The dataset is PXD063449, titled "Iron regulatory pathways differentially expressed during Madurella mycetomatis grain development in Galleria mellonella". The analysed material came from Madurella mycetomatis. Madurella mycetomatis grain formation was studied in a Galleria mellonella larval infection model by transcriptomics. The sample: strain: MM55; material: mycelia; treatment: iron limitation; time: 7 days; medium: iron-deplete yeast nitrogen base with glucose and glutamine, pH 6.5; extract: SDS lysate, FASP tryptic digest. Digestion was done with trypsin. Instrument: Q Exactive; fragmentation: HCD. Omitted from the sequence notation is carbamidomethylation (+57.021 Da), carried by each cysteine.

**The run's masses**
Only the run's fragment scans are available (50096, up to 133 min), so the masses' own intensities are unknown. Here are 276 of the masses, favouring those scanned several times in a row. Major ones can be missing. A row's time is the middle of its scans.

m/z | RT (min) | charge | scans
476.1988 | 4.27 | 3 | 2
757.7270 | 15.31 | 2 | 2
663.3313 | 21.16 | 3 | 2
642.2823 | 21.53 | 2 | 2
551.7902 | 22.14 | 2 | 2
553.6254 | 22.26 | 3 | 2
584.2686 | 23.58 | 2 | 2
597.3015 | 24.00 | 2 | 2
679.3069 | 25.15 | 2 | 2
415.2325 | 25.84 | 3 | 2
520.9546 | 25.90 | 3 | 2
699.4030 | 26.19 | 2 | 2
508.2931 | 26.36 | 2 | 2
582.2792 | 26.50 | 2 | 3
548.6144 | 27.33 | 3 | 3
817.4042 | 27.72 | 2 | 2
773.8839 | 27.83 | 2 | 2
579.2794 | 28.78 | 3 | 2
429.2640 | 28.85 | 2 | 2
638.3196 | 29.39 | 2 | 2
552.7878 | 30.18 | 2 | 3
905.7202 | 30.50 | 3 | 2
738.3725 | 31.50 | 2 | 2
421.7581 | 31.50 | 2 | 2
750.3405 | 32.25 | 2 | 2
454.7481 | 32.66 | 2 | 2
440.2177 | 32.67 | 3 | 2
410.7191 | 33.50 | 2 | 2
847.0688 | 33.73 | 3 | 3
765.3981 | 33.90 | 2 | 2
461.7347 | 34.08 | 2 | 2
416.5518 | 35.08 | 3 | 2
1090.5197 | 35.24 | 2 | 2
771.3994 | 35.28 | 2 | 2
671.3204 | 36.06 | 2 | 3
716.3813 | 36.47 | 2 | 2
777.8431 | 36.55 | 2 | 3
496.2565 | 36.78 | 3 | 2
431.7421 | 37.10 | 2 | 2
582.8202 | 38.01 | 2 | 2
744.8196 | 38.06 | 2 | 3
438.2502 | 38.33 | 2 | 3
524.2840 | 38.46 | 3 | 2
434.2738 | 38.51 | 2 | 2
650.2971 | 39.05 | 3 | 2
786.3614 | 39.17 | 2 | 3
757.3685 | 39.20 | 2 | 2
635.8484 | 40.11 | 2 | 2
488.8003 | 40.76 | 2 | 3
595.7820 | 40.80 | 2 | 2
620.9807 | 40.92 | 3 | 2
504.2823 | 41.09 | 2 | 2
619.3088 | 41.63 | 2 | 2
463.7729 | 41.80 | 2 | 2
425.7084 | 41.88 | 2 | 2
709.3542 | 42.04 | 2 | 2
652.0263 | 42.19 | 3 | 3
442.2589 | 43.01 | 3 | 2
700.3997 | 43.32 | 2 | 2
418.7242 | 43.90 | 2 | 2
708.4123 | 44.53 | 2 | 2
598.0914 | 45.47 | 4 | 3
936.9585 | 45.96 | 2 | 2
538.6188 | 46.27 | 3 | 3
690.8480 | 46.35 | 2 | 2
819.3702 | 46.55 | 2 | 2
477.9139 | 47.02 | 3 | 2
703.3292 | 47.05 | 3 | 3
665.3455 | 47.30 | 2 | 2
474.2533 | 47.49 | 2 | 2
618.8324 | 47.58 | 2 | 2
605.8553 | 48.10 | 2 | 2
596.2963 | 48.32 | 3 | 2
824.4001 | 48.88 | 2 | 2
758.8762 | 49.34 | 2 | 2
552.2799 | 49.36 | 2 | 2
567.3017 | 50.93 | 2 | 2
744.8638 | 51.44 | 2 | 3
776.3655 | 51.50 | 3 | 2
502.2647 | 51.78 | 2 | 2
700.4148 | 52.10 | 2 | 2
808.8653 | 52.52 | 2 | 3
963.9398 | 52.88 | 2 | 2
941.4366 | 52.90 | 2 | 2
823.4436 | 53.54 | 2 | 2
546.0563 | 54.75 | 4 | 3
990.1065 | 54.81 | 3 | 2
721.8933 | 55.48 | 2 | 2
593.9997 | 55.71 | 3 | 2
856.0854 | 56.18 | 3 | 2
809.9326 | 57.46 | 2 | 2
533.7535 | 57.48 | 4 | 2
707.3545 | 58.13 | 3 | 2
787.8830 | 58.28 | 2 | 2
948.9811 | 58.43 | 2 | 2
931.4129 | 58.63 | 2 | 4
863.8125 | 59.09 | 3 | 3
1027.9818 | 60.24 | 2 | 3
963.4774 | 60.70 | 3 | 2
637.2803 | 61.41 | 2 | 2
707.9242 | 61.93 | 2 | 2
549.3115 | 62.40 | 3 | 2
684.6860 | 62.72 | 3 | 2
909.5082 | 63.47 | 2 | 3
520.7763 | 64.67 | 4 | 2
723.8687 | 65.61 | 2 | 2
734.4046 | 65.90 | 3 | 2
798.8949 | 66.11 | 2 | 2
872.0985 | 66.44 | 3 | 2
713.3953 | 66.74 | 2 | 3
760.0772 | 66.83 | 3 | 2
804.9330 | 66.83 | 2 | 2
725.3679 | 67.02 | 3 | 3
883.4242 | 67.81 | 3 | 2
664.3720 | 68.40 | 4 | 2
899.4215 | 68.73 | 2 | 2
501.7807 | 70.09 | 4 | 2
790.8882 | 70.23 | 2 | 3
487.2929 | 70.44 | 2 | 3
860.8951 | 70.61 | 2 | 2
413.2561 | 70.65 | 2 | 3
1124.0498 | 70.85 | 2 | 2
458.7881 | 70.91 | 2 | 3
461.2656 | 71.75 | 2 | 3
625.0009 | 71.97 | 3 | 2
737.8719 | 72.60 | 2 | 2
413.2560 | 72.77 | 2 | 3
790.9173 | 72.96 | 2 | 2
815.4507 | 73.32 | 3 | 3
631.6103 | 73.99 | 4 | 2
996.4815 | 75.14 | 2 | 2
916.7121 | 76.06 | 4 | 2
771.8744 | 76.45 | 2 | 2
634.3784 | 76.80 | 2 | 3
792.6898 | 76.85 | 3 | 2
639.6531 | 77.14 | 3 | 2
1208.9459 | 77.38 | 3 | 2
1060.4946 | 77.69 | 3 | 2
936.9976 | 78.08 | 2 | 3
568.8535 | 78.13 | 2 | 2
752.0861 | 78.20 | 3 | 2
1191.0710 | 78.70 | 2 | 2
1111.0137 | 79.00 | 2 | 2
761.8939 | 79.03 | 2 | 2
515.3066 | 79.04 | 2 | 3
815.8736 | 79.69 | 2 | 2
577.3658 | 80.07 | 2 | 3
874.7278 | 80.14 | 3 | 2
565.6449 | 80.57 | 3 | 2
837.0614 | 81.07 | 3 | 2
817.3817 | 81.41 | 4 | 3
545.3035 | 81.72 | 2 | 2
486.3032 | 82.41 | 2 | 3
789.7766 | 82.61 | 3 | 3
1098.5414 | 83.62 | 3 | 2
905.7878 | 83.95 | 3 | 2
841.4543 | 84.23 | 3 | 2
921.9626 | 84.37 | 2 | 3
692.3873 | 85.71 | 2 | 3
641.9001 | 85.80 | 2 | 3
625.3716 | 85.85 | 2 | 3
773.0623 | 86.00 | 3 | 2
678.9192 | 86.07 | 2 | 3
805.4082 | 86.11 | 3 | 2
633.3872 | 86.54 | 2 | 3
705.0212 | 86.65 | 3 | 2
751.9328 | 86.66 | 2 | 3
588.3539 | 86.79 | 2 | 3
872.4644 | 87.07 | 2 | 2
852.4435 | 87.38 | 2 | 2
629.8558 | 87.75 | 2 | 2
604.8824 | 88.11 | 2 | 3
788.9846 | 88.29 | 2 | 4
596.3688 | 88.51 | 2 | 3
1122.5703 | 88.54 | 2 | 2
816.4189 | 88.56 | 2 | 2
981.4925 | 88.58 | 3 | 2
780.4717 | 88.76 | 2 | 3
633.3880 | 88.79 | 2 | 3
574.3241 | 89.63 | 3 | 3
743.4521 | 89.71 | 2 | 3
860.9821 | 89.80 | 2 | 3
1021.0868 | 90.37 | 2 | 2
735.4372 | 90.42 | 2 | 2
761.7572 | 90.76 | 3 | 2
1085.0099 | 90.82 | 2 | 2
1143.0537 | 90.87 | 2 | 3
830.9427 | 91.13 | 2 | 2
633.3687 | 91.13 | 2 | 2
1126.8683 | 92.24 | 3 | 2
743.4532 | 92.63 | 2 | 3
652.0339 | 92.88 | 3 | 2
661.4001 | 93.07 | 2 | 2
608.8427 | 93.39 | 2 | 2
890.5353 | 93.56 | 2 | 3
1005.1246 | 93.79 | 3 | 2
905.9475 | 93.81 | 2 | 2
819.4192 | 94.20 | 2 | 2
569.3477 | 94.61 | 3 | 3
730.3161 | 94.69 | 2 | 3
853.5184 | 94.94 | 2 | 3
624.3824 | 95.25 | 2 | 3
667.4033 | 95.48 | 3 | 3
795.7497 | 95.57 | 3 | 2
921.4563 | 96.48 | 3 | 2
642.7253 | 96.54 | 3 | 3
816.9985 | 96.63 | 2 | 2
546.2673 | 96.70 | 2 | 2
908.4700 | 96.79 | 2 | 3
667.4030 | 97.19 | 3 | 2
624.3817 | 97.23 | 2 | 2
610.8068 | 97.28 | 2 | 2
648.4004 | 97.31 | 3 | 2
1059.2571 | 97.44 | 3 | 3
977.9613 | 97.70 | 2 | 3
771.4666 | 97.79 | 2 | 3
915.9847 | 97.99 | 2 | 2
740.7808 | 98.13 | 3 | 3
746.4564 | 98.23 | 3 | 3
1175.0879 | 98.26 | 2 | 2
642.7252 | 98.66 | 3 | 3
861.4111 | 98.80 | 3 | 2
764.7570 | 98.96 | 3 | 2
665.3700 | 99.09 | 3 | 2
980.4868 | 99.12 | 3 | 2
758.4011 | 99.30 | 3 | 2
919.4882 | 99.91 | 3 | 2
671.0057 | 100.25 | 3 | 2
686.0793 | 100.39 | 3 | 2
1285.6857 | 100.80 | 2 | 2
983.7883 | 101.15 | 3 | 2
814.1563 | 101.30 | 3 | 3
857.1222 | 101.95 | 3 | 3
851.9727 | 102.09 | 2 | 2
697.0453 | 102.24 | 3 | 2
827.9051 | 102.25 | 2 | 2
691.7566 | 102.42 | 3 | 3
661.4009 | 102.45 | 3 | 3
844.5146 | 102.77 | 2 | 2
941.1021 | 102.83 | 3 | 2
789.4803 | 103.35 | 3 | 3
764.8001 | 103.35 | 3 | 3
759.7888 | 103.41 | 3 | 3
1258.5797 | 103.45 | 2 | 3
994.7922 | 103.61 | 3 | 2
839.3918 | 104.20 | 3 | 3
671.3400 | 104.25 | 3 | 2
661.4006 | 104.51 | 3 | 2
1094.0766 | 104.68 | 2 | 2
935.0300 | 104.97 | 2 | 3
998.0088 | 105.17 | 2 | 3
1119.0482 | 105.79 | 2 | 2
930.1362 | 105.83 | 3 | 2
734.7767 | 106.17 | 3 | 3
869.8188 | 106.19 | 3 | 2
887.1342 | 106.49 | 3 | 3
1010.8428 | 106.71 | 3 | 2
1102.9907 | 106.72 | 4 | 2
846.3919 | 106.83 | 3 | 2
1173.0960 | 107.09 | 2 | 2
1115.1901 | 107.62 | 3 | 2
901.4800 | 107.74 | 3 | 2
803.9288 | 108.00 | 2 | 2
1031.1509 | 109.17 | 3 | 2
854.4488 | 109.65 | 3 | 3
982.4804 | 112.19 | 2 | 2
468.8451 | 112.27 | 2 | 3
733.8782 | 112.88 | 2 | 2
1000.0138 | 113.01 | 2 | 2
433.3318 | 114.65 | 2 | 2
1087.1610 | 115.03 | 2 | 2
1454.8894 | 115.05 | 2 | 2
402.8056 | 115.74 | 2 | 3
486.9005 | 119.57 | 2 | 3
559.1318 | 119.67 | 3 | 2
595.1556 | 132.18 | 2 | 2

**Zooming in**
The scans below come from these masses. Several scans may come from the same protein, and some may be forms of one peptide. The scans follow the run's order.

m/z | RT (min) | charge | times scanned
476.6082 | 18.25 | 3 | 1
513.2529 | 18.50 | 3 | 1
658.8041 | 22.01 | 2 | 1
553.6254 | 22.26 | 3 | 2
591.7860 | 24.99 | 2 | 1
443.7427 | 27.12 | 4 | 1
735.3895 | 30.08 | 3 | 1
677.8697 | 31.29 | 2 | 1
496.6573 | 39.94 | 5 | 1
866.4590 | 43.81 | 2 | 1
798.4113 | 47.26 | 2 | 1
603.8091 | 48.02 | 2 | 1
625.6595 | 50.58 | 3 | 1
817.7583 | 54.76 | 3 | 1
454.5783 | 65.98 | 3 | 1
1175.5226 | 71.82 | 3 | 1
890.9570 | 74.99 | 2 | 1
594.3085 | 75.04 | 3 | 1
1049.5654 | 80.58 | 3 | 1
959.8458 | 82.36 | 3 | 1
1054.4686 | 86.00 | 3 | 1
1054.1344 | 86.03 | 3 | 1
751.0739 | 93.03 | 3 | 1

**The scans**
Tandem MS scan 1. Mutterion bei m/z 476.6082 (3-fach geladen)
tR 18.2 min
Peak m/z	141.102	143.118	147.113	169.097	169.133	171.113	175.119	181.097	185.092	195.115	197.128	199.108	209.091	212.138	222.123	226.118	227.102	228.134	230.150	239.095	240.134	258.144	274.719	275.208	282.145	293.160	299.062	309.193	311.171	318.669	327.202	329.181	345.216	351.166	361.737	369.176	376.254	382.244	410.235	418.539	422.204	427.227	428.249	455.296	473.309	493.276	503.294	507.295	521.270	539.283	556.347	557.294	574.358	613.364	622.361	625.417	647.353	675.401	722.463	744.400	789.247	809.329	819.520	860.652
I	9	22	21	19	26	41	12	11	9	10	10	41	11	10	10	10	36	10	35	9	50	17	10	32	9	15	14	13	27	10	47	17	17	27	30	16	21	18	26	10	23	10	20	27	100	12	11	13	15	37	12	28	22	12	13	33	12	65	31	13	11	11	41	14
Fragment annotation:
- y(1) +K, 147.113
- y(2) +K, 275.208
- y(3) +T, 376.254
- y(4) +P, 473.309
- y(5) +T, 574.358
- y(6) +T, 675.401
- b(2) +EK, 258.144
- b(3) +A, 329.181
- b(4) +V, 428.249
- b(5) +E, 557.294
- y(4)-H2O, 455.296
- y(5)-H2O, 556.347
- b(2)-H2O, 240.134
- b(3)-H2O, 311.171
- b(4)-H2O, 410.235
- b(5)-H2O, 539.283
- b(6)-H2O++, 318.669
- a(2), 230.150
- int AV-CO, 143.118
- int PV-CO, 169.133
- int AV, 171.113
- int TP-H2O, 181.097
- int PV, 197.128
- int TP, 199.108
- int EP-H2O, 209.091
- int EP, 227.102
- int PTK-H2O, 309.193
- int PTK, 327.202
What it could be: {"EKAVEPVTTPTKK": "near certain"}
Protein: Vacuolar import and degradation protein 27 (MMYC01_207714, A0A175VVL8)

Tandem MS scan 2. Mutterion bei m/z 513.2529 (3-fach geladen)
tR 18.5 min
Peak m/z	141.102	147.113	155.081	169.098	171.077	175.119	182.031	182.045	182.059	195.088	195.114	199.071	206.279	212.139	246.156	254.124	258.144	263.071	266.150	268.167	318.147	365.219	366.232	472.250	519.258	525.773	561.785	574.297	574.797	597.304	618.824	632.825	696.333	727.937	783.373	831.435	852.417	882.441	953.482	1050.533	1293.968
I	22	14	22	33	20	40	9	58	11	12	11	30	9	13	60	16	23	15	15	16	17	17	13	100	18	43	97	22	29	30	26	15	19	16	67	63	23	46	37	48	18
Fragment annotation:
- y(1) +R, 175.119
- y(2) +A, 246.156
- y(4) +PE, 472.250
- y(6) +SH, 696.333
- y(7) +S, 783.373
- y(8) +V, 882.441
- y(9) +A, 953.482
- y(10) +P, 1050.533
- y(10)++, 525.773
- y(11)++ +P, 574.297
- b(2) +DM[+15.9949], 263.071
- b(2)-CH4SO, 199.071
- int PA-CO, 141.102
- int PA, 169.098
- int PP, 195.114
- int AVS, 258.144
- int PPA, 266.150
- int PAV, 268.167
- int PPAV, 365.219
- y(11)++ isotope, 574.797
What it could be: {"DM[+15.9949]KPPAVSSHPEAR": "near certain"}
Protein: Vacuolar import and degradation protein 27 (MMYC01_207714, A0A175VVL8)

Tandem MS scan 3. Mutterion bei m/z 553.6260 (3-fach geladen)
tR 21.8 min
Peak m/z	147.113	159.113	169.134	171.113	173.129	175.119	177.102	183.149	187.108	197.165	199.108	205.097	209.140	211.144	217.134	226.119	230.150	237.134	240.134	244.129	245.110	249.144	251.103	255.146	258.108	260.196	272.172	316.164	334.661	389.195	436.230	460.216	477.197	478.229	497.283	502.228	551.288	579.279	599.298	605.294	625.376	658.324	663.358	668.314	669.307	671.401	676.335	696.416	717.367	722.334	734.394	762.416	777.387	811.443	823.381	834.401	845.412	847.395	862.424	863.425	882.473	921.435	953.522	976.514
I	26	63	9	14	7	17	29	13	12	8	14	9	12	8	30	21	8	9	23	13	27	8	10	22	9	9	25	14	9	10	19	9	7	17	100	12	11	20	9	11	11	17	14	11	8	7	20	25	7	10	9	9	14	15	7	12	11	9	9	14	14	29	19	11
Fragment annotation:
- y(1) +R, 175.119
- y(2) +P, 272.172
- y(4) +PQ, 497.283
- y(4)++, 249.144
- y(5) +K, 625.376
- y(6) +A, 696.416
- y(7) +D, 811.443
- y(8) +A, 882.473
- y(9) +A, 953.522
- y(12)++ +KPF, 663.358
- b(2) +GF, 205.097
- b(7), 777.387
- b(7)++, 389.195
- y(2)-NH3, 255.146
- a(2), 177.102
- int AAD, 258.108
- int PFA, 316.164
- int PFAAD, 502.228
What it could be: {"GFEKPFAADAKPQPR": "near certain"}
Protein: Vacuolar import and degradation protein 27 (MMYC01_207714, A0A175VVL8)

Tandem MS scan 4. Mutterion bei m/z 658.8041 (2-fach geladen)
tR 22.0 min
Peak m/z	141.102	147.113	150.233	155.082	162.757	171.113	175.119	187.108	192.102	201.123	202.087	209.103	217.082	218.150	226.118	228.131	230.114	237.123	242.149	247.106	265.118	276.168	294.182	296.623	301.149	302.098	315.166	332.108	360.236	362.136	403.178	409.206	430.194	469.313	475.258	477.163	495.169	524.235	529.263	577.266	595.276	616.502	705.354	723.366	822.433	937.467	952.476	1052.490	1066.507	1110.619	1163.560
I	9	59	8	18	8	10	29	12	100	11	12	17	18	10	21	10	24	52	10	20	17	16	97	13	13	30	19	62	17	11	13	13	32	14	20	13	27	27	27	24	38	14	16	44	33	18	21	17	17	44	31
Fragment annotation:
- y(1) +K, 147.113
- y(2) +F, 294.182
- y(3) +D, 409.206
- y(4) +D, 524.235
- y(5) +A, 595.276
- y(6) +K, 723.366
- y(7) +V, 822.433
- y(8) +D, 937.467
- y(9) +D, 1052.490
- y(10)++ +T, 577.266
- b(2) +YT, 265.118
- b(4) +DD, 495.169
- y(2)-H2O, 276.168
- y(6)-H2O, 705.354
- b(2)-H2O, 247.106
- b(3)-H2O, 362.136
- b(4)-H2O, 477.163
- a(2), 237.123
- int TD, 217.082
- int ADD, 302.098
- int KAD, 315.166
- int TDD, 332.108
- int KADD, 430.194
What it could be: {"YTDDVKADDFK": "near certain"}
Protein: Vacuolar import and degradation protein 27 (MMYC01_207714, A0A175VVL8)

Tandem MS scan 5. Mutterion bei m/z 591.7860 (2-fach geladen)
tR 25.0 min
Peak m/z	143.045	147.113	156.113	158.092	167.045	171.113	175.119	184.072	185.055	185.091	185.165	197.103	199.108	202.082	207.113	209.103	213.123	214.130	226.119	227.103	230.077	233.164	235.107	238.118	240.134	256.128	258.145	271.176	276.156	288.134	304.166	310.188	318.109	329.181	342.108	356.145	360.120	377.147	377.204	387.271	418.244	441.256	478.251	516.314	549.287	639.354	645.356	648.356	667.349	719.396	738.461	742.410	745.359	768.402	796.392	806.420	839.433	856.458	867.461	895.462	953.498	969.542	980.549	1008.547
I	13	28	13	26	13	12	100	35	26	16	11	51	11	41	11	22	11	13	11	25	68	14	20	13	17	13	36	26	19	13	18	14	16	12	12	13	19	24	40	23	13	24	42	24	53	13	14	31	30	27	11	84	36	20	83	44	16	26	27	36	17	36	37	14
Fragment annotation:
- y(1) +K, 147.113
- y(2) +E, 276.156
- y(3) +T, 377.204
- y(4) +T, 478.251
- y(5) +A, 549.287
- y(6) +V, 648.356
- y(7) +A, 719.396
- y(8) +S, 806.420
- y(9) +F, 953.498
- b(2) +ND, 230.077
- b(3) +F, 377.147
- y(2)-H2O, 258.145
- b(3)-NH3, 360.120
- a(2), 202.082
- int SAVA, 329.181
What it could be: {"NDFSAVATTEK": "near certain"}
Protein: Vacuolar import and degradation protein 27 (MMYC01_207714, A0A175VVL8)
Looks chimeric with: GRLNPEEVIR/2 at m/z 591.83, with y(1) 175.119, b(2) 214.130, y(3) 387.271, b(4) 441.256, y(4) 516.314, y(5) 645.356, b(6) 667.349, y(6) 742.410, b(7) 796.392, y(7) 856.458, b(8) 895.462, y(8) 969.542, b(9) 1008.547

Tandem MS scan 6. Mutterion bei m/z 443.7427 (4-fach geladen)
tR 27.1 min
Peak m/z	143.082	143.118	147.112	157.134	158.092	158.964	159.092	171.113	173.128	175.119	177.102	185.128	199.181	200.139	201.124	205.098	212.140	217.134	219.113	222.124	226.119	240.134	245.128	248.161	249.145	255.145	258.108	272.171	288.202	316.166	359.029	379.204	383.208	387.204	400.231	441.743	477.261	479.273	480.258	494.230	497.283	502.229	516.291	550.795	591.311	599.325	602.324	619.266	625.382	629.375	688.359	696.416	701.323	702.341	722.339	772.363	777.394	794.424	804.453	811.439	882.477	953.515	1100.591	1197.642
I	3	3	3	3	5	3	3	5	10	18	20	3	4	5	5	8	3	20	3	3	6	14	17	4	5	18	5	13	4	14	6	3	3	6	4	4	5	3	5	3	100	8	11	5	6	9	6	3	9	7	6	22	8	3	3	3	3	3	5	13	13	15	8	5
Against scan 3, this peptide measures about 113.09 Da heavier. Shared peaks include that scan's y(2), y(4), y(4)++, y(5), y(6), y(7), y(8) and y(9).
Fragment annotation:
- y(1) +R, 175.119
- y(2) +P, 272.171
- y(3) +Q, 400.231
- y(4) +P, 497.283
- y(4)++, 249.145
- y(5) +K, 625.382
- y(6) +A, 696.416
- y(7) +D, 811.439
- y(8) +A, 882.477
- y(8)++, 441.743
- y(9) +A, 953.515
- y(9)++, 477.261
- y(10) +F, 1100.591
- y(10)++, 550.795
- y(11) +P, 1197.642
- y(11)++, 599.325
- b(2) +LG, 171.113
- y(1)-NH3, 158.092
- y(2)-NH3, 255.145
- y(3)-NH3, 383.208
- y(4)-H2O, 479.273
- y(4)-NH3, 480.258
- y(7)-NH3, 794.424
- a(2), 143.118
- int AA, 143.082
- int GF-CO, 177.102
- int AK, 200.139
- int GF, 205.098
- int PF-CO, 217.134
- int FA, 219.113
- int PQ, 226.119
- int PF, 245.128
- int AAD, 258.108
- int PFA, 316.166
- int PFAA, 387.204
- int PFAAD, 502.229
What it could be: {"LGFEKPFAADAKPQPR": "near certain"}
Protein: Vacuolar import and degradation protein 27 (MMYC01_207714, A0A175VVL8)

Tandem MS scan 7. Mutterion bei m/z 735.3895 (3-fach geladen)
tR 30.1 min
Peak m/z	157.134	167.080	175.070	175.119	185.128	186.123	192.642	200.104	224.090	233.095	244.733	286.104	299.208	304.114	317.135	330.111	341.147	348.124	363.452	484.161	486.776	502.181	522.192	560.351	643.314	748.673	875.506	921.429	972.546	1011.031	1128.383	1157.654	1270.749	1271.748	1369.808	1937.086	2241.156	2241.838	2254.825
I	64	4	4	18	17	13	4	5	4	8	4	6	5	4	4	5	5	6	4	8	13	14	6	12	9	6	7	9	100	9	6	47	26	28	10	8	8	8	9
Fragment annotation:
- y(1) +R, 175.119
- y(5), 560.351
- y(9), 972.546
- y(9)++, 486.776
- y(11) +GK, 1157.654
- y(12) +L, 1270.749
- y(13) +V, 1369.808
- b(2) +AI, 185.128
- a(2), 157.134
- int SS, 175.070
- int GK, 186.123
- int TM, 233.095
- int ESS-H2O, 286.104
- int LGK, 299.208
- int ESS, 304.114
- int DTM-H2O, 330.111
- int DTM, 348.124
- y(12) isotope, 1271.748
What it could be: {"AIESSDTMVLGKPSVESGIKR": "very likely"}
Protein: Vacuolar import and degradation protein 27 (MMYC01_207714, A0A175VVL8)

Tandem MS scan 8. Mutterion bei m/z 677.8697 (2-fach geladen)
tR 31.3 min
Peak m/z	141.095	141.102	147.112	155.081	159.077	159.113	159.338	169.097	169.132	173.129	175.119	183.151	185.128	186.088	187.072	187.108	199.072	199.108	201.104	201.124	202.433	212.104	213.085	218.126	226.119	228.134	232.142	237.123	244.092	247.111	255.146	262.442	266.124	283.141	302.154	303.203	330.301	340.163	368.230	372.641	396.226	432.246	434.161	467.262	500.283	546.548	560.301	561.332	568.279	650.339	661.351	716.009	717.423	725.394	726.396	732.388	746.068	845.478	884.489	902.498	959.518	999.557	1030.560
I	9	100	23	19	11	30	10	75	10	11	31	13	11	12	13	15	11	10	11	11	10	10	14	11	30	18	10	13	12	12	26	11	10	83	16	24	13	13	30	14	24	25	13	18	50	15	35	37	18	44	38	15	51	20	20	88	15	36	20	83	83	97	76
Fragment annotation:
- y(1) +K, 147.112
- y(3) +GV, 303.203
- y(4) +E, 432.246
- y(6) +GA, 560.301
- y(7) +T, 661.351
- y(8) +A, 732.388
- y(9) +I, 845.478
- y(10) +G, 902.498
- y(11) +G, 959.518
- y(12) +A, 1030.560
- b(3) +GGI, 228.134
- b(5) +PA, 396.226
- y(10)-H2O, 884.489
- a(5), 368.230
- int AGG, 186.088
- int PAG, 226.119
- int PAGG, 283.141
- int PAGGIA, 467.262
What it could be: {"GGIPAGGIATGAEGVK": "near certain"}
Protein: Peptide hydrolase (MMYC01_205478, A0A175W3A8)

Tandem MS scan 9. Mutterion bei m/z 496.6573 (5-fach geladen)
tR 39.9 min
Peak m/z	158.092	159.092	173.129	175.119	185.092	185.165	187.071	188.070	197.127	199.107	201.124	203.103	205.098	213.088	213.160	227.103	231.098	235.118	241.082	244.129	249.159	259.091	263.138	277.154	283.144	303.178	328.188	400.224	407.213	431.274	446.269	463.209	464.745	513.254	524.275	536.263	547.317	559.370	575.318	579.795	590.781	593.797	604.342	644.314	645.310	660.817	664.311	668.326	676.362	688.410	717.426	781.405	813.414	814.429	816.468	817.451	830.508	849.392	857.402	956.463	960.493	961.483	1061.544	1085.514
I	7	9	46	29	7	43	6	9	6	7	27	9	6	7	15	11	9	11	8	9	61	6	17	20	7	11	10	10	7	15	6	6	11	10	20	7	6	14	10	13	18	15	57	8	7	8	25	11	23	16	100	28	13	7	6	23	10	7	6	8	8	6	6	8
Fragment annotation:
- y(1) +R, 175.119
- y(4) +NHS, 513.254
- y(7) +NMV, 857.402
- y(8) +V, 956.463
- y(9) +E, 1085.514
- b(2) +FG, 205.098
- y(1)-NH3, 158.092
What it could be: {"FGTDKN[+0.9840]VIVALPHEVNMVNHSR picked at isotope +1": "toss-up"}
Protein: Vacuolar import and degradation protein 27 (MMYC01_207714, A0A175VVL8), if the peptide is right

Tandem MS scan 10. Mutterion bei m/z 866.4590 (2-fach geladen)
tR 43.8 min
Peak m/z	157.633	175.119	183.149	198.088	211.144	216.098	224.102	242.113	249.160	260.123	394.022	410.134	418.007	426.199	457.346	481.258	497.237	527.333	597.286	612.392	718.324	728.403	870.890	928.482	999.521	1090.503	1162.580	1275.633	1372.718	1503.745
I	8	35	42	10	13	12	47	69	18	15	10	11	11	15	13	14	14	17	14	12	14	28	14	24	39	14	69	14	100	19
Fragment annotation:
- y(1) +R, 175.119
- y(5), 527.333
- y(7) +NS, 728.403
- y(9) +AE, 928.482
- y(10) +A, 999.521
- y(11) +Y, 1162.580
- y(13) +PI, 1372.718
- b(3) +AST, 260.123
- b(3)-H2O, 242.113
- int PI-CO, 183.149
- int PI, 211.144
What it could be: {"ASTVPIYAAENSPAAIR picked at isotope +1": "near certain"}
Protein: Polyol transporter 1 (MMYC01_202523, A0A175W7S7)

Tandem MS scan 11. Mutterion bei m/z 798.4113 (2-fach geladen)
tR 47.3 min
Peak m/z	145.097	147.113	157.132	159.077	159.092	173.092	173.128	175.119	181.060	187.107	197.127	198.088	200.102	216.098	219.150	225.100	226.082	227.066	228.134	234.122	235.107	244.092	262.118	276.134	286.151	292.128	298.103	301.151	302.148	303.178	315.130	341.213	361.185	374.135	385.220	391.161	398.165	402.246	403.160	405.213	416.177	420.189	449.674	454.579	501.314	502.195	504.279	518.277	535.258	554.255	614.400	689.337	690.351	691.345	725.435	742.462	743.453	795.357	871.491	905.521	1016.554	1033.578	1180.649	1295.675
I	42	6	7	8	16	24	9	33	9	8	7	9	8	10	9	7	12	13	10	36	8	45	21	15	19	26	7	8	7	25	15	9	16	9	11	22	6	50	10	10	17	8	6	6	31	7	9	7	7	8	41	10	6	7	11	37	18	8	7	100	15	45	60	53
Fragment annotation:
- y(1) +R, 175.119
- y(2) +Q, 303.178
- y(3) +V, 402.246
- y(4) +V, 501.314
- y(5) +L, 614.400
- y(6) +Q, 742.462
- y(7) +Y, 905.521
- y(8) +Q, 1033.578
- y(9) +F, 1180.649
- y(10) +D, 1295.675
- b(2) +TA, 173.092
- b(3) +Q, 301.151
- b(4) +D, 416.177
- y(2)-NH3, 286.151
- y(3)-NH3, 385.220
- y(6)-NH3, 725.435
- y(8)-NH3, 1016.554
- b(4)-H2O, 398.165
- a(2), 145.097
- int AQ, 200.102
- int QD-CO, 216.098
- int VQ, 228.134
- int QD, 244.092
- int FQ, 276.134
- int QY, 292.128
- int AQD, 315.130
- int QDF, 391.161
- int YQL, 405.213
- int QYQ, 420.189
- int YQLV, 504.279
What it could be: {"TAQDFQYQLVVQR": "near certain"}
Protein: Vacuolar import and degradation protein 27 (MMYC01_207714, A0A175VVL8)

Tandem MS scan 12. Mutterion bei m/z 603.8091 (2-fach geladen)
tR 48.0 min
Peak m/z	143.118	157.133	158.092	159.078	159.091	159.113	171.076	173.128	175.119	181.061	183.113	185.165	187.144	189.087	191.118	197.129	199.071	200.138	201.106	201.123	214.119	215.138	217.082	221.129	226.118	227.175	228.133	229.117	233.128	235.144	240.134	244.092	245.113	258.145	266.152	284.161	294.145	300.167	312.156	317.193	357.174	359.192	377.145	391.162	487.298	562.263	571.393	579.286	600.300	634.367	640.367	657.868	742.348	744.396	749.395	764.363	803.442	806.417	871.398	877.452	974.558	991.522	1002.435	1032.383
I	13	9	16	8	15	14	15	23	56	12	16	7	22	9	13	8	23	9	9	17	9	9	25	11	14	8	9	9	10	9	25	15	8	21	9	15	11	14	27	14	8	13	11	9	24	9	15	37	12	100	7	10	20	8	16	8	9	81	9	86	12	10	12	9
Fragment annotation:
- y(1) +R, 175.119
- y(3) +AA, 317.193
- y(5) +GI, 487.298
- y(6) +F, 634.367
- y(7) +D, 749.395
- y(8) +G, 806.417
- y(9) +A, 877.452
- b(2) +ES, 217.082
- y(1)-NH3, 158.092
- y(3)-NH3, 300.167
- b(2)-H2O, 199.071
- b(3)-H2O, 312.156
- a(2), 189.087
- int SI-CO, 173.128
- int SI-H2O, 183.113
- int SI, 201.123
- int AGD, 244.092
- int IAGD, 357.174
- int GDFG, 377.145
- int AGDF, 391.162
What it could be: {"ESIAGDFGIAAR": "near certain"}
Protein: Vacuolar import and degradation protein 27 (MMYC01_207714, A0A175VVL8)

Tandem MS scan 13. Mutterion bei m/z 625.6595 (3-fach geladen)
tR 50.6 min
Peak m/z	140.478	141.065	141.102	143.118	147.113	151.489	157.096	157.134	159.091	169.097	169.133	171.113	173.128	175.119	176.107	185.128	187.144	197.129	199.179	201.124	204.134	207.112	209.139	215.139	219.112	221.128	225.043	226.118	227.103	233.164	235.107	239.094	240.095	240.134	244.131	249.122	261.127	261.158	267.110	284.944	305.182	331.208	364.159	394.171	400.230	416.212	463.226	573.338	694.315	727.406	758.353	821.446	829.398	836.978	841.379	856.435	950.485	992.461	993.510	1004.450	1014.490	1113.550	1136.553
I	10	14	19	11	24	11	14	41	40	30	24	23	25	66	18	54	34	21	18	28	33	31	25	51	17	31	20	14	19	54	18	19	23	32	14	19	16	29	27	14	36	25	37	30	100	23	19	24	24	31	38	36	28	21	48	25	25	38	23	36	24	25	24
Fragment annotation:
- y(1) +K, 147.113
- y(2) +G, 204.134
- y(3) +T, 305.182
- y(9), 1014.490
- y(10) +V, 1113.550
- b(2) +LA, 185.128
- y(4)-H2O, 416.212
- y(8)-H2O++, 463.226
- a(2), 157.134
What it could be: {"LALTPEHVAQFAYETGK": "very likely"}
Protein: Vacuolar import and degradation protein 27 (MMYC01_207714, A0A175VVL8)

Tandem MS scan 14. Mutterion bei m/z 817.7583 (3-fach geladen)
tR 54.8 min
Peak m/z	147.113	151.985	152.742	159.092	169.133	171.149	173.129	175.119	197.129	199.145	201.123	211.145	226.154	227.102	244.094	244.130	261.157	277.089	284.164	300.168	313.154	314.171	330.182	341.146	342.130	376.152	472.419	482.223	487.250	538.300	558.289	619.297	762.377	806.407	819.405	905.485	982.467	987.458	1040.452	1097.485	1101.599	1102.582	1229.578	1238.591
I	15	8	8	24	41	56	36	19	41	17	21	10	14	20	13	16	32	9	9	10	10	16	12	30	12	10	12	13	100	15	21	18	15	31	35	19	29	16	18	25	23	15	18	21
Fragment annotation:
- y(1) +K, 147.113
- y(2) +N, 261.157
- y(4) +PE, 487.250
- y(4)++, 244.130
- y(5) +A, 558.289
- y(7) +TF, 806.407
- y(8) +V, 905.485
- y(10) +PV, 1101.599
- b(2) +VV, 199.145
- b(3) +D, 314.171
- b(10)++, 619.297
- a(2), 171.149
- int PV-CO, 169.133
- int VT-CO, 173.129
- int PV, 197.129
- int VT, 201.123
- int IP, 211.145
- int PE, 227.102
- int EN, 244.094
- int PEN, 341.146
- immonium W, 159.092
What it could be: {"VVDEWKVHEDIPVVTFAPENK": "near certain"}
Protein: Vacuolar import and degradation protein 27 (MMYC01_207714, A0A175VVL8)

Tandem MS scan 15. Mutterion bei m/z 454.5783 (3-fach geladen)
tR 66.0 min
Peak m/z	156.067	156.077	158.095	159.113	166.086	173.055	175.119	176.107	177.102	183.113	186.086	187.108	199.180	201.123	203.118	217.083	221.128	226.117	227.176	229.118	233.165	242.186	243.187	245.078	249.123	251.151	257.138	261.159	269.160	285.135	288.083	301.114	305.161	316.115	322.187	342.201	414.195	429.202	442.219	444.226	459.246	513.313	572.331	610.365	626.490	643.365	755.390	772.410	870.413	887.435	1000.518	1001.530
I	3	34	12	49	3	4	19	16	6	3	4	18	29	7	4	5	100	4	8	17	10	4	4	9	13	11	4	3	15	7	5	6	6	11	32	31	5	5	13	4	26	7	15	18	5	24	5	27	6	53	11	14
Fragment annotation:
- y(1) +R, 175.119
- y(2) +F, 322.187
- y(3) +H, 459.246
- y(4) +L, 572.331
- y(5) +A, 643.365
- y(6) +E, 772.410
- y(7) +D, 887.435
- y(7)++, 444.226
- y(8) +L, 1000.518
- b(2) +TF, 249.123
- y(2)-NH3, 305.161
- y(3)-NH3, 442.219
- y(6)-NH3, 755.390
- y(7)-NH3, 870.413
- a(2), 221.128
- int LL-CO, 199.180
- int LD-CO, 201.123
- int DE-CO, 217.083
- int LL, 227.176
- int LD, 229.118
- int FL-CO, 233.165
- int DE, 245.078
- int LH, 251.151
- int HF-CO, 257.138
- int FL, 261.159
- int HF, 285.135
- int DEA, 316.115
- int LLD, 342.201
- y(8) isotope, 1001.530
What it could be: {"TFLLDEALHFR": "near certain"}
Protein: Vacuolar import and degradation protein 27 (MMYC01_207714, A0A175VVL8)
Looks chimeric with: NADIIIIPAGIPR/3 at m/z 454.94, with b(2) 186.086, b(3) 301.114, b(4) 414.195, y(5) 513.313, y(6) 610.365

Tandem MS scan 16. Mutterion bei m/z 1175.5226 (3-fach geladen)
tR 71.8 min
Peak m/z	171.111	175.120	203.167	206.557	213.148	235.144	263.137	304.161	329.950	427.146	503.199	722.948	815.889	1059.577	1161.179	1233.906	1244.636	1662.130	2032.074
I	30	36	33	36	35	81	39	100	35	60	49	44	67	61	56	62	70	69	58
Fragment annotation:
- y(1) +R, 175.120
- y(2) +E, 304.161
- y(11), 1244.636
- y(15)++, 815.889
- b(2) +VY, 263.137
- a(2), 235.144
What it could be: {"VYEEGEAELLAEEEGEDAEADADILAGERDER picked at isotope +2": "toss-up"}
Protein: Vacuolar import and degradation protein 27 (MMYC01_207714, A0A175VVL8), if the peptide is right

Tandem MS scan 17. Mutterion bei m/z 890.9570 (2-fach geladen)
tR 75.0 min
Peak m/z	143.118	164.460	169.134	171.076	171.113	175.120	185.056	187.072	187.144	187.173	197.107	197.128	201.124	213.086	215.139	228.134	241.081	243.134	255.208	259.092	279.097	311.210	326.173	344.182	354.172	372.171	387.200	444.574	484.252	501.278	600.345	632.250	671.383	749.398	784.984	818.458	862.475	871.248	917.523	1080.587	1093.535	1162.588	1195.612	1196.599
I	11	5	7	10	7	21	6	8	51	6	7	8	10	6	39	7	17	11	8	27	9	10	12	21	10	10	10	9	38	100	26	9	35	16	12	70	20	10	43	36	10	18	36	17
Fragment annotation:
- y(1) +R, 175.120
- y(4) +PTQ, 501.278
- y(5) +V, 600.345
- y(6) +A, 671.383
- y(7) +F, 818.458
- y(8) +V, 917.523
- y(9) +Y, 1080.587
- y(10) +D, 1195.612
- b(2) +TL, 215.139
- b(3) +E, 344.182
- y(3)-NH3, 387.200
- y(4)-NH3, 484.252
- b(2)-H2O, 197.128
- b(3)-H2O, 326.173
- a(2), 187.144
- int AV-CO, 143.118
- int AV, 171.113
- int EE-H2O, 241.081
- int LE, 243.134
- int EE, 259.092
- int DY, 279.097
What it could be: {"TLEELDYVFAVPTQR": "near certain"}
Protein: Polyol transporter 1 (MMYC01_202523, A0A175W7S7)

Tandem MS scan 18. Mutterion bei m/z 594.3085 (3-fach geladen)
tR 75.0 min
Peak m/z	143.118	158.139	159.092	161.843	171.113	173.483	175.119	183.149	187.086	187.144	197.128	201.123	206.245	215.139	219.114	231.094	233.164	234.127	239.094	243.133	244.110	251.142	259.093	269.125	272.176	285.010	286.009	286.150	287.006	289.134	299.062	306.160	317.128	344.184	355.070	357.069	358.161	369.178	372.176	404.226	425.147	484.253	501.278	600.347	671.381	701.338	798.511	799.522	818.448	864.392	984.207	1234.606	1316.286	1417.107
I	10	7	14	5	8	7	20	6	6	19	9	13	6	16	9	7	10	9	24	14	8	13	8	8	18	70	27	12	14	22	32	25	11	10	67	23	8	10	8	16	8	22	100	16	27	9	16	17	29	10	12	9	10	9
Same neutral mass as scan 17, at another charge and at about the same time. The peaks in common include scan 17's b(2), b(3), y(1), y(4), y(5), y(6) and y(7).
Fragment annotation:
- y(1) +R, 175.119
- y(3) +TQ, 404.226
- y(4) +P, 501.278
- y(4)++, 251.142
- y(5) +V, 600.347
- y(6) +A, 671.381
- y(7) +F, 818.448
- b(2) +TL, 215.139
- b(3) +E, 344.184
- b(6) +ELD, 701.338
- b(7) +Y, 864.392
- y(2)-NH3, 286.150
- y(4)-NH3, 484.253
- b(2)-H2O, 197.128
- a(2), 187.144
- int ELD, 358.161
- int LEE, 372.176
What it could be: {"TLEELDYVFAVPTQR": "near certain"}
Protein: Polyol transporter 1 (MMYC01_202523, A0A175W7S7)

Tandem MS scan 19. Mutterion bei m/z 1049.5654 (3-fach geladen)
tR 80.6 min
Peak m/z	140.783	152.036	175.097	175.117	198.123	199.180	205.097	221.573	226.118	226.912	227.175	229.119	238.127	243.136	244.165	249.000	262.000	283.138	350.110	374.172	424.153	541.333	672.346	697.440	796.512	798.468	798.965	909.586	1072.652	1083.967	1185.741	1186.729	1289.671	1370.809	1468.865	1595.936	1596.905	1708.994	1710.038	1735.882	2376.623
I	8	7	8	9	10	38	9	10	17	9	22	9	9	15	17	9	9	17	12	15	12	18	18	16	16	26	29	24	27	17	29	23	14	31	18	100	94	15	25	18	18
Fragment annotation:
- y(2) +PK, 244.165
- y(5) +PLS, 541.333
- y(6) +R, 697.440
- y(7) +V, 796.512
- y(8) +L, 909.586
- y(9) +Y, 1072.652
- y(10) +L, 1185.741
- y(12) +GQ, 1370.809
- y(14) +PQ, 1595.936
- y(14)++, 798.468
- y(15) +L, 1708.994
- b(2) +LL, 227.175
- a(2), 199.180
- int PQ-CO, 198.123
- int FG, 205.097
- int PQ, 226.118
- int IE, 243.136
- int PQG, 283.138
- int MIE, 374.172
- y(14)++ isotope, 798.965
What it could be: {"LLFGSSNQESMIELPQGQLYLVRPLSPK picked at isotope +2": "very likely"}
Protein: Vacuolar import and degradation protein 27 (MMYC01_207714, A0A175VVL8)

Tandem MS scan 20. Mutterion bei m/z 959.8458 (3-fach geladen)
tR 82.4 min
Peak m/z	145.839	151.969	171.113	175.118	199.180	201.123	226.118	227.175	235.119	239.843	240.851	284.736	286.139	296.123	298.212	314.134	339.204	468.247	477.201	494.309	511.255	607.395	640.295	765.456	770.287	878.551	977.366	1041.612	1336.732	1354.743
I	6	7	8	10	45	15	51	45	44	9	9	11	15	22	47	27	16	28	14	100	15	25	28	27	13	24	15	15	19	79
Fragment annotation:
- y(4), 494.309
- y(5) +L, 607.395
- y(7) +GT, 765.456
- y(8) +L, 878.551
- y(9) +Y, 1041.612
- y(12) +PTD, 1354.743
- b(2) +LL, 227.175
- b(3) +A, 298.212
- y(12)-H2O, 1336.732
- a(2), 199.180
- int LG, 171.113
- int SI, 201.123
- int PQ, 226.118
- int PH, 235.119
- int LGD, 286.139
- int PTD-H2O, 296.123
- int PTD, 314.134
- int PQL, 339.204
- int PQLE, 468.247
- int PTDY, 477.201
- int PQLEGD, 640.295
What it could be: {"LLALGDPQLEGDTSIPTDYLGTLPHLK": "very likely"}
Protein: Protein TED1 (MMYC01_200613, A0A175WGT0)

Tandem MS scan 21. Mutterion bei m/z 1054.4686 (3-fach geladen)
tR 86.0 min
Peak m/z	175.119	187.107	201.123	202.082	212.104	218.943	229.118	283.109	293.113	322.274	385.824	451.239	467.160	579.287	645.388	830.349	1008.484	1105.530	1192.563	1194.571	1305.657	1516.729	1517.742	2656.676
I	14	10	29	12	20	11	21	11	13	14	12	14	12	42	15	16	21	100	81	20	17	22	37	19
Fragment annotation:
- y(1) +R, 175.119
- y(3) +FE, 451.239
- y(4) +Q, 579.287
- y(8), 1008.484
- y(9) +P, 1105.530
- y(10) +S, 1192.563
- y(11) +I, 1305.657
- y(13) +PN, 1516.729
- b(2) +DL, 229.118
- b(9), 830.349
- a(2), 201.123
- int PN, 212.104
- int YE, 293.113
- y(13) isotope, 1517.742
What it could be: {"DLSGDAGDVYEFVCDPNISPSQVDQFER picked at isotope +2": "very likely"}
Protein: Vacuolar import and degradation protein 27 (MMYC01_207714, A0A175VVL8)

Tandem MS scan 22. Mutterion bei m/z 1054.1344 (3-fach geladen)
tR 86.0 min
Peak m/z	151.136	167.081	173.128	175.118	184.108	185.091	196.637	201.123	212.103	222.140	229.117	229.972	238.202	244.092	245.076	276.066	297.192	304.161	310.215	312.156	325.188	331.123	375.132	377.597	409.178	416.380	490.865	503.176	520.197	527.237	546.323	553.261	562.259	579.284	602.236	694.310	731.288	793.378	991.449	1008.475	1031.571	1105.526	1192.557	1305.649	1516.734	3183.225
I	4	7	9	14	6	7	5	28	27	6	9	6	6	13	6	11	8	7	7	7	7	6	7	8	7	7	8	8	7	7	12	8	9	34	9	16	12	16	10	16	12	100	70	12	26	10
Fragment annotation:
- y(1) +R, 175.118
- y(2) +E, 304.161
- y(4) +QF, 579.284
- y(5) +D, 694.310
- y(6) +V, 793.378
- y(8) +SQ, 1008.475
- y(9) +P, 1105.526
- y(9)++, 553.261
- y(10) +S, 1192.557
- y(11) +I, 1305.649
- y(13) +PN, 1516.734
- b(2) +DL, 229.117
- b(8), 731.288
- y(4)-NH3, 562.259
- y(8)-NH3, 991.449
- a(2), 201.123
- int SP-H2O, 167.081
- int PN-CO, 184.108
- int SP, 185.091
- int PN, 212.103
- int DQ, 244.092
- int CD, 276.066
- int PNI, 325.188
- int SGDA, 331.123
- int VCD, 375.132
What it could be: {"DLSGDAGDVYEFVCDPNISPSQVDQFER picked at isotope +1": "very likely"}
Protein: Vacuolar import and degradation protein 27 (MMYC01_207714, A0A175VVL8)

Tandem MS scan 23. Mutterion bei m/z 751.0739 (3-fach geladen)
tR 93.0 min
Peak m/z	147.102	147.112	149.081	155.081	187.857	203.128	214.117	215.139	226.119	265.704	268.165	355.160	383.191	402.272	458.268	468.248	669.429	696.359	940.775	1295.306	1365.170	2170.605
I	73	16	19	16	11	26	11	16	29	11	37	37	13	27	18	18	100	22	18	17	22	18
Fragment annotation: no assignments
What it could be: no reliable match

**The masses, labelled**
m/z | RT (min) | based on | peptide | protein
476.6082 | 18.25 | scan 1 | EKAVEPVTTPTKK | Vacuolar import and degradation protein 27 (A0A175VVL8)
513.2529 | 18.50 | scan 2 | DM[+15.9949]KPPAVSSHPEAR | Vacuolar import and degradation protein 27 (A0A175VVL8)
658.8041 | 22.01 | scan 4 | YTDDVKADDFK | Vacuolar import and degradation protein 27 (A0A175VVL8)
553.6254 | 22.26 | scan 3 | GFEKPFAADAKPQPR | Vacuolar import and degradation protein 27 (A0A175VVL8)
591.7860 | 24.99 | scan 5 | NDFSAVATTEK | Vacuolar import and degradation protein 27 (A0A175VVL8)
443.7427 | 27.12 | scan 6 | LGFEKPFAADAKPQPR | Vacuolar import and degradation protein 27 (A0A175VVL8)
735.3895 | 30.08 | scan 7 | AIESSDTMVLGKPSVESGIKR | Vacuolar import and degradation protein 27 (A0A175VVL8)
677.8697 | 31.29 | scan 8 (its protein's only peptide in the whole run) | GGIPAGGIATGAEGVK | Peptide hydrolase (A0A175W3A8) (rests on one peptide)
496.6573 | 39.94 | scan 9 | FGTDKN[+0.9840]VIVALPHEVNMVNHSR picked at isotope +1 (only a guess) | Vacuolar import and degradation protein 27 (A0A175VVL8), if the peptide is right
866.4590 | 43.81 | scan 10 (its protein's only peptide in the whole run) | ASTVPIYAAENSPAAIR picked at isotope +1 | Polyol transporter 1 (A0A175W7S7) (rests on one peptide)
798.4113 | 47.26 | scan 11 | TAQDFQYQLVVQR | Vacuolar import and degradation protein 27 (A0A175VVL8)
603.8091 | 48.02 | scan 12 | ESIAGDFGIAAR | Vacuolar import and degradation protein 27 (A0A175VVL8)
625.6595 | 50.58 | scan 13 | LALTPEHVAQFAYETGK | Vacuolar import and degradation protein 27 (A0A175VVL8)
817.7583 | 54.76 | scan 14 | VVDEWKVHEDIPVVTFAPENK | Vacuolar import and degradation protein 27 (A0A175VVL8)
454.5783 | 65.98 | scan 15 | TFLLDEALHFR | Vacuolar import and degradation protein 27 (A0A175VVL8)
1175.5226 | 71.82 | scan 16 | VYEEGEAELLAEEEGEDAEADADILAGERDER picked at isotope +2 (uncertain) | Vacuolar import and degradation protein 27 (A0A175VVL8), if the peptide is right
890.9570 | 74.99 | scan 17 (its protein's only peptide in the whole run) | TLEELDYVFAVPTQR | Polyol transporter 1 (A0A175W7S7) (rests on one peptide)
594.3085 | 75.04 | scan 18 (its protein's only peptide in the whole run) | TLEELDYVFAVPTQR | Polyol transporter 1 (A0A175W7S7) (rests on one peptide)
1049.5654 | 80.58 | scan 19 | LLFGSSNQESMIELPQGQLYLVRPLSPK picked at isotope +2 | Vacuolar import and degradation protein 27 (A0A175VVL8)
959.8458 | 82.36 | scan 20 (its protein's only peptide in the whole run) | LLALGDPQLEGDTSIPTDYLGTLPHLK | Protein TED1 (A0A175WGT0) (rests on one peptide)
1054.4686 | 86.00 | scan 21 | DLSGDAGDVYEFVCDPNISPSQVDQFER picked at isotope +2 | Vacuolar import and degradation protein 27 (A0A175VVL8)
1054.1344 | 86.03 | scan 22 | DLSGDAGDVYEFVCDPNISPSQVDQFER picked at isotope +1 | Vacuolar import and degradation protein 27 (A0A175VVL8)
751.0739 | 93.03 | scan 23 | unlabelled | -

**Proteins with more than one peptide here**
- Scans 1, 2, 3, 4, 5, 6, 7, 11, 12, 13, 14, 15, 19, 21 and 22: 14 peptides of Vacuolar import and degradation protein 27 (MMYC01_207714, A0A175VVL8). These scans cover residues 10-37, 54-66, 99-109, 124-151, 198-231, 236-249, 516-536, 578-588, 657-672, 674-690, 739-749 and 778-789 of its 815 residues. Scans 9 and 16 may belong here too.
- Scans 10, 17 and 18: 2 peptides of Polyol transporter 1 (MMYC01_202523, A0A175W7S7). These scans cover residues 243-259 and 572-586 of its 633 residues.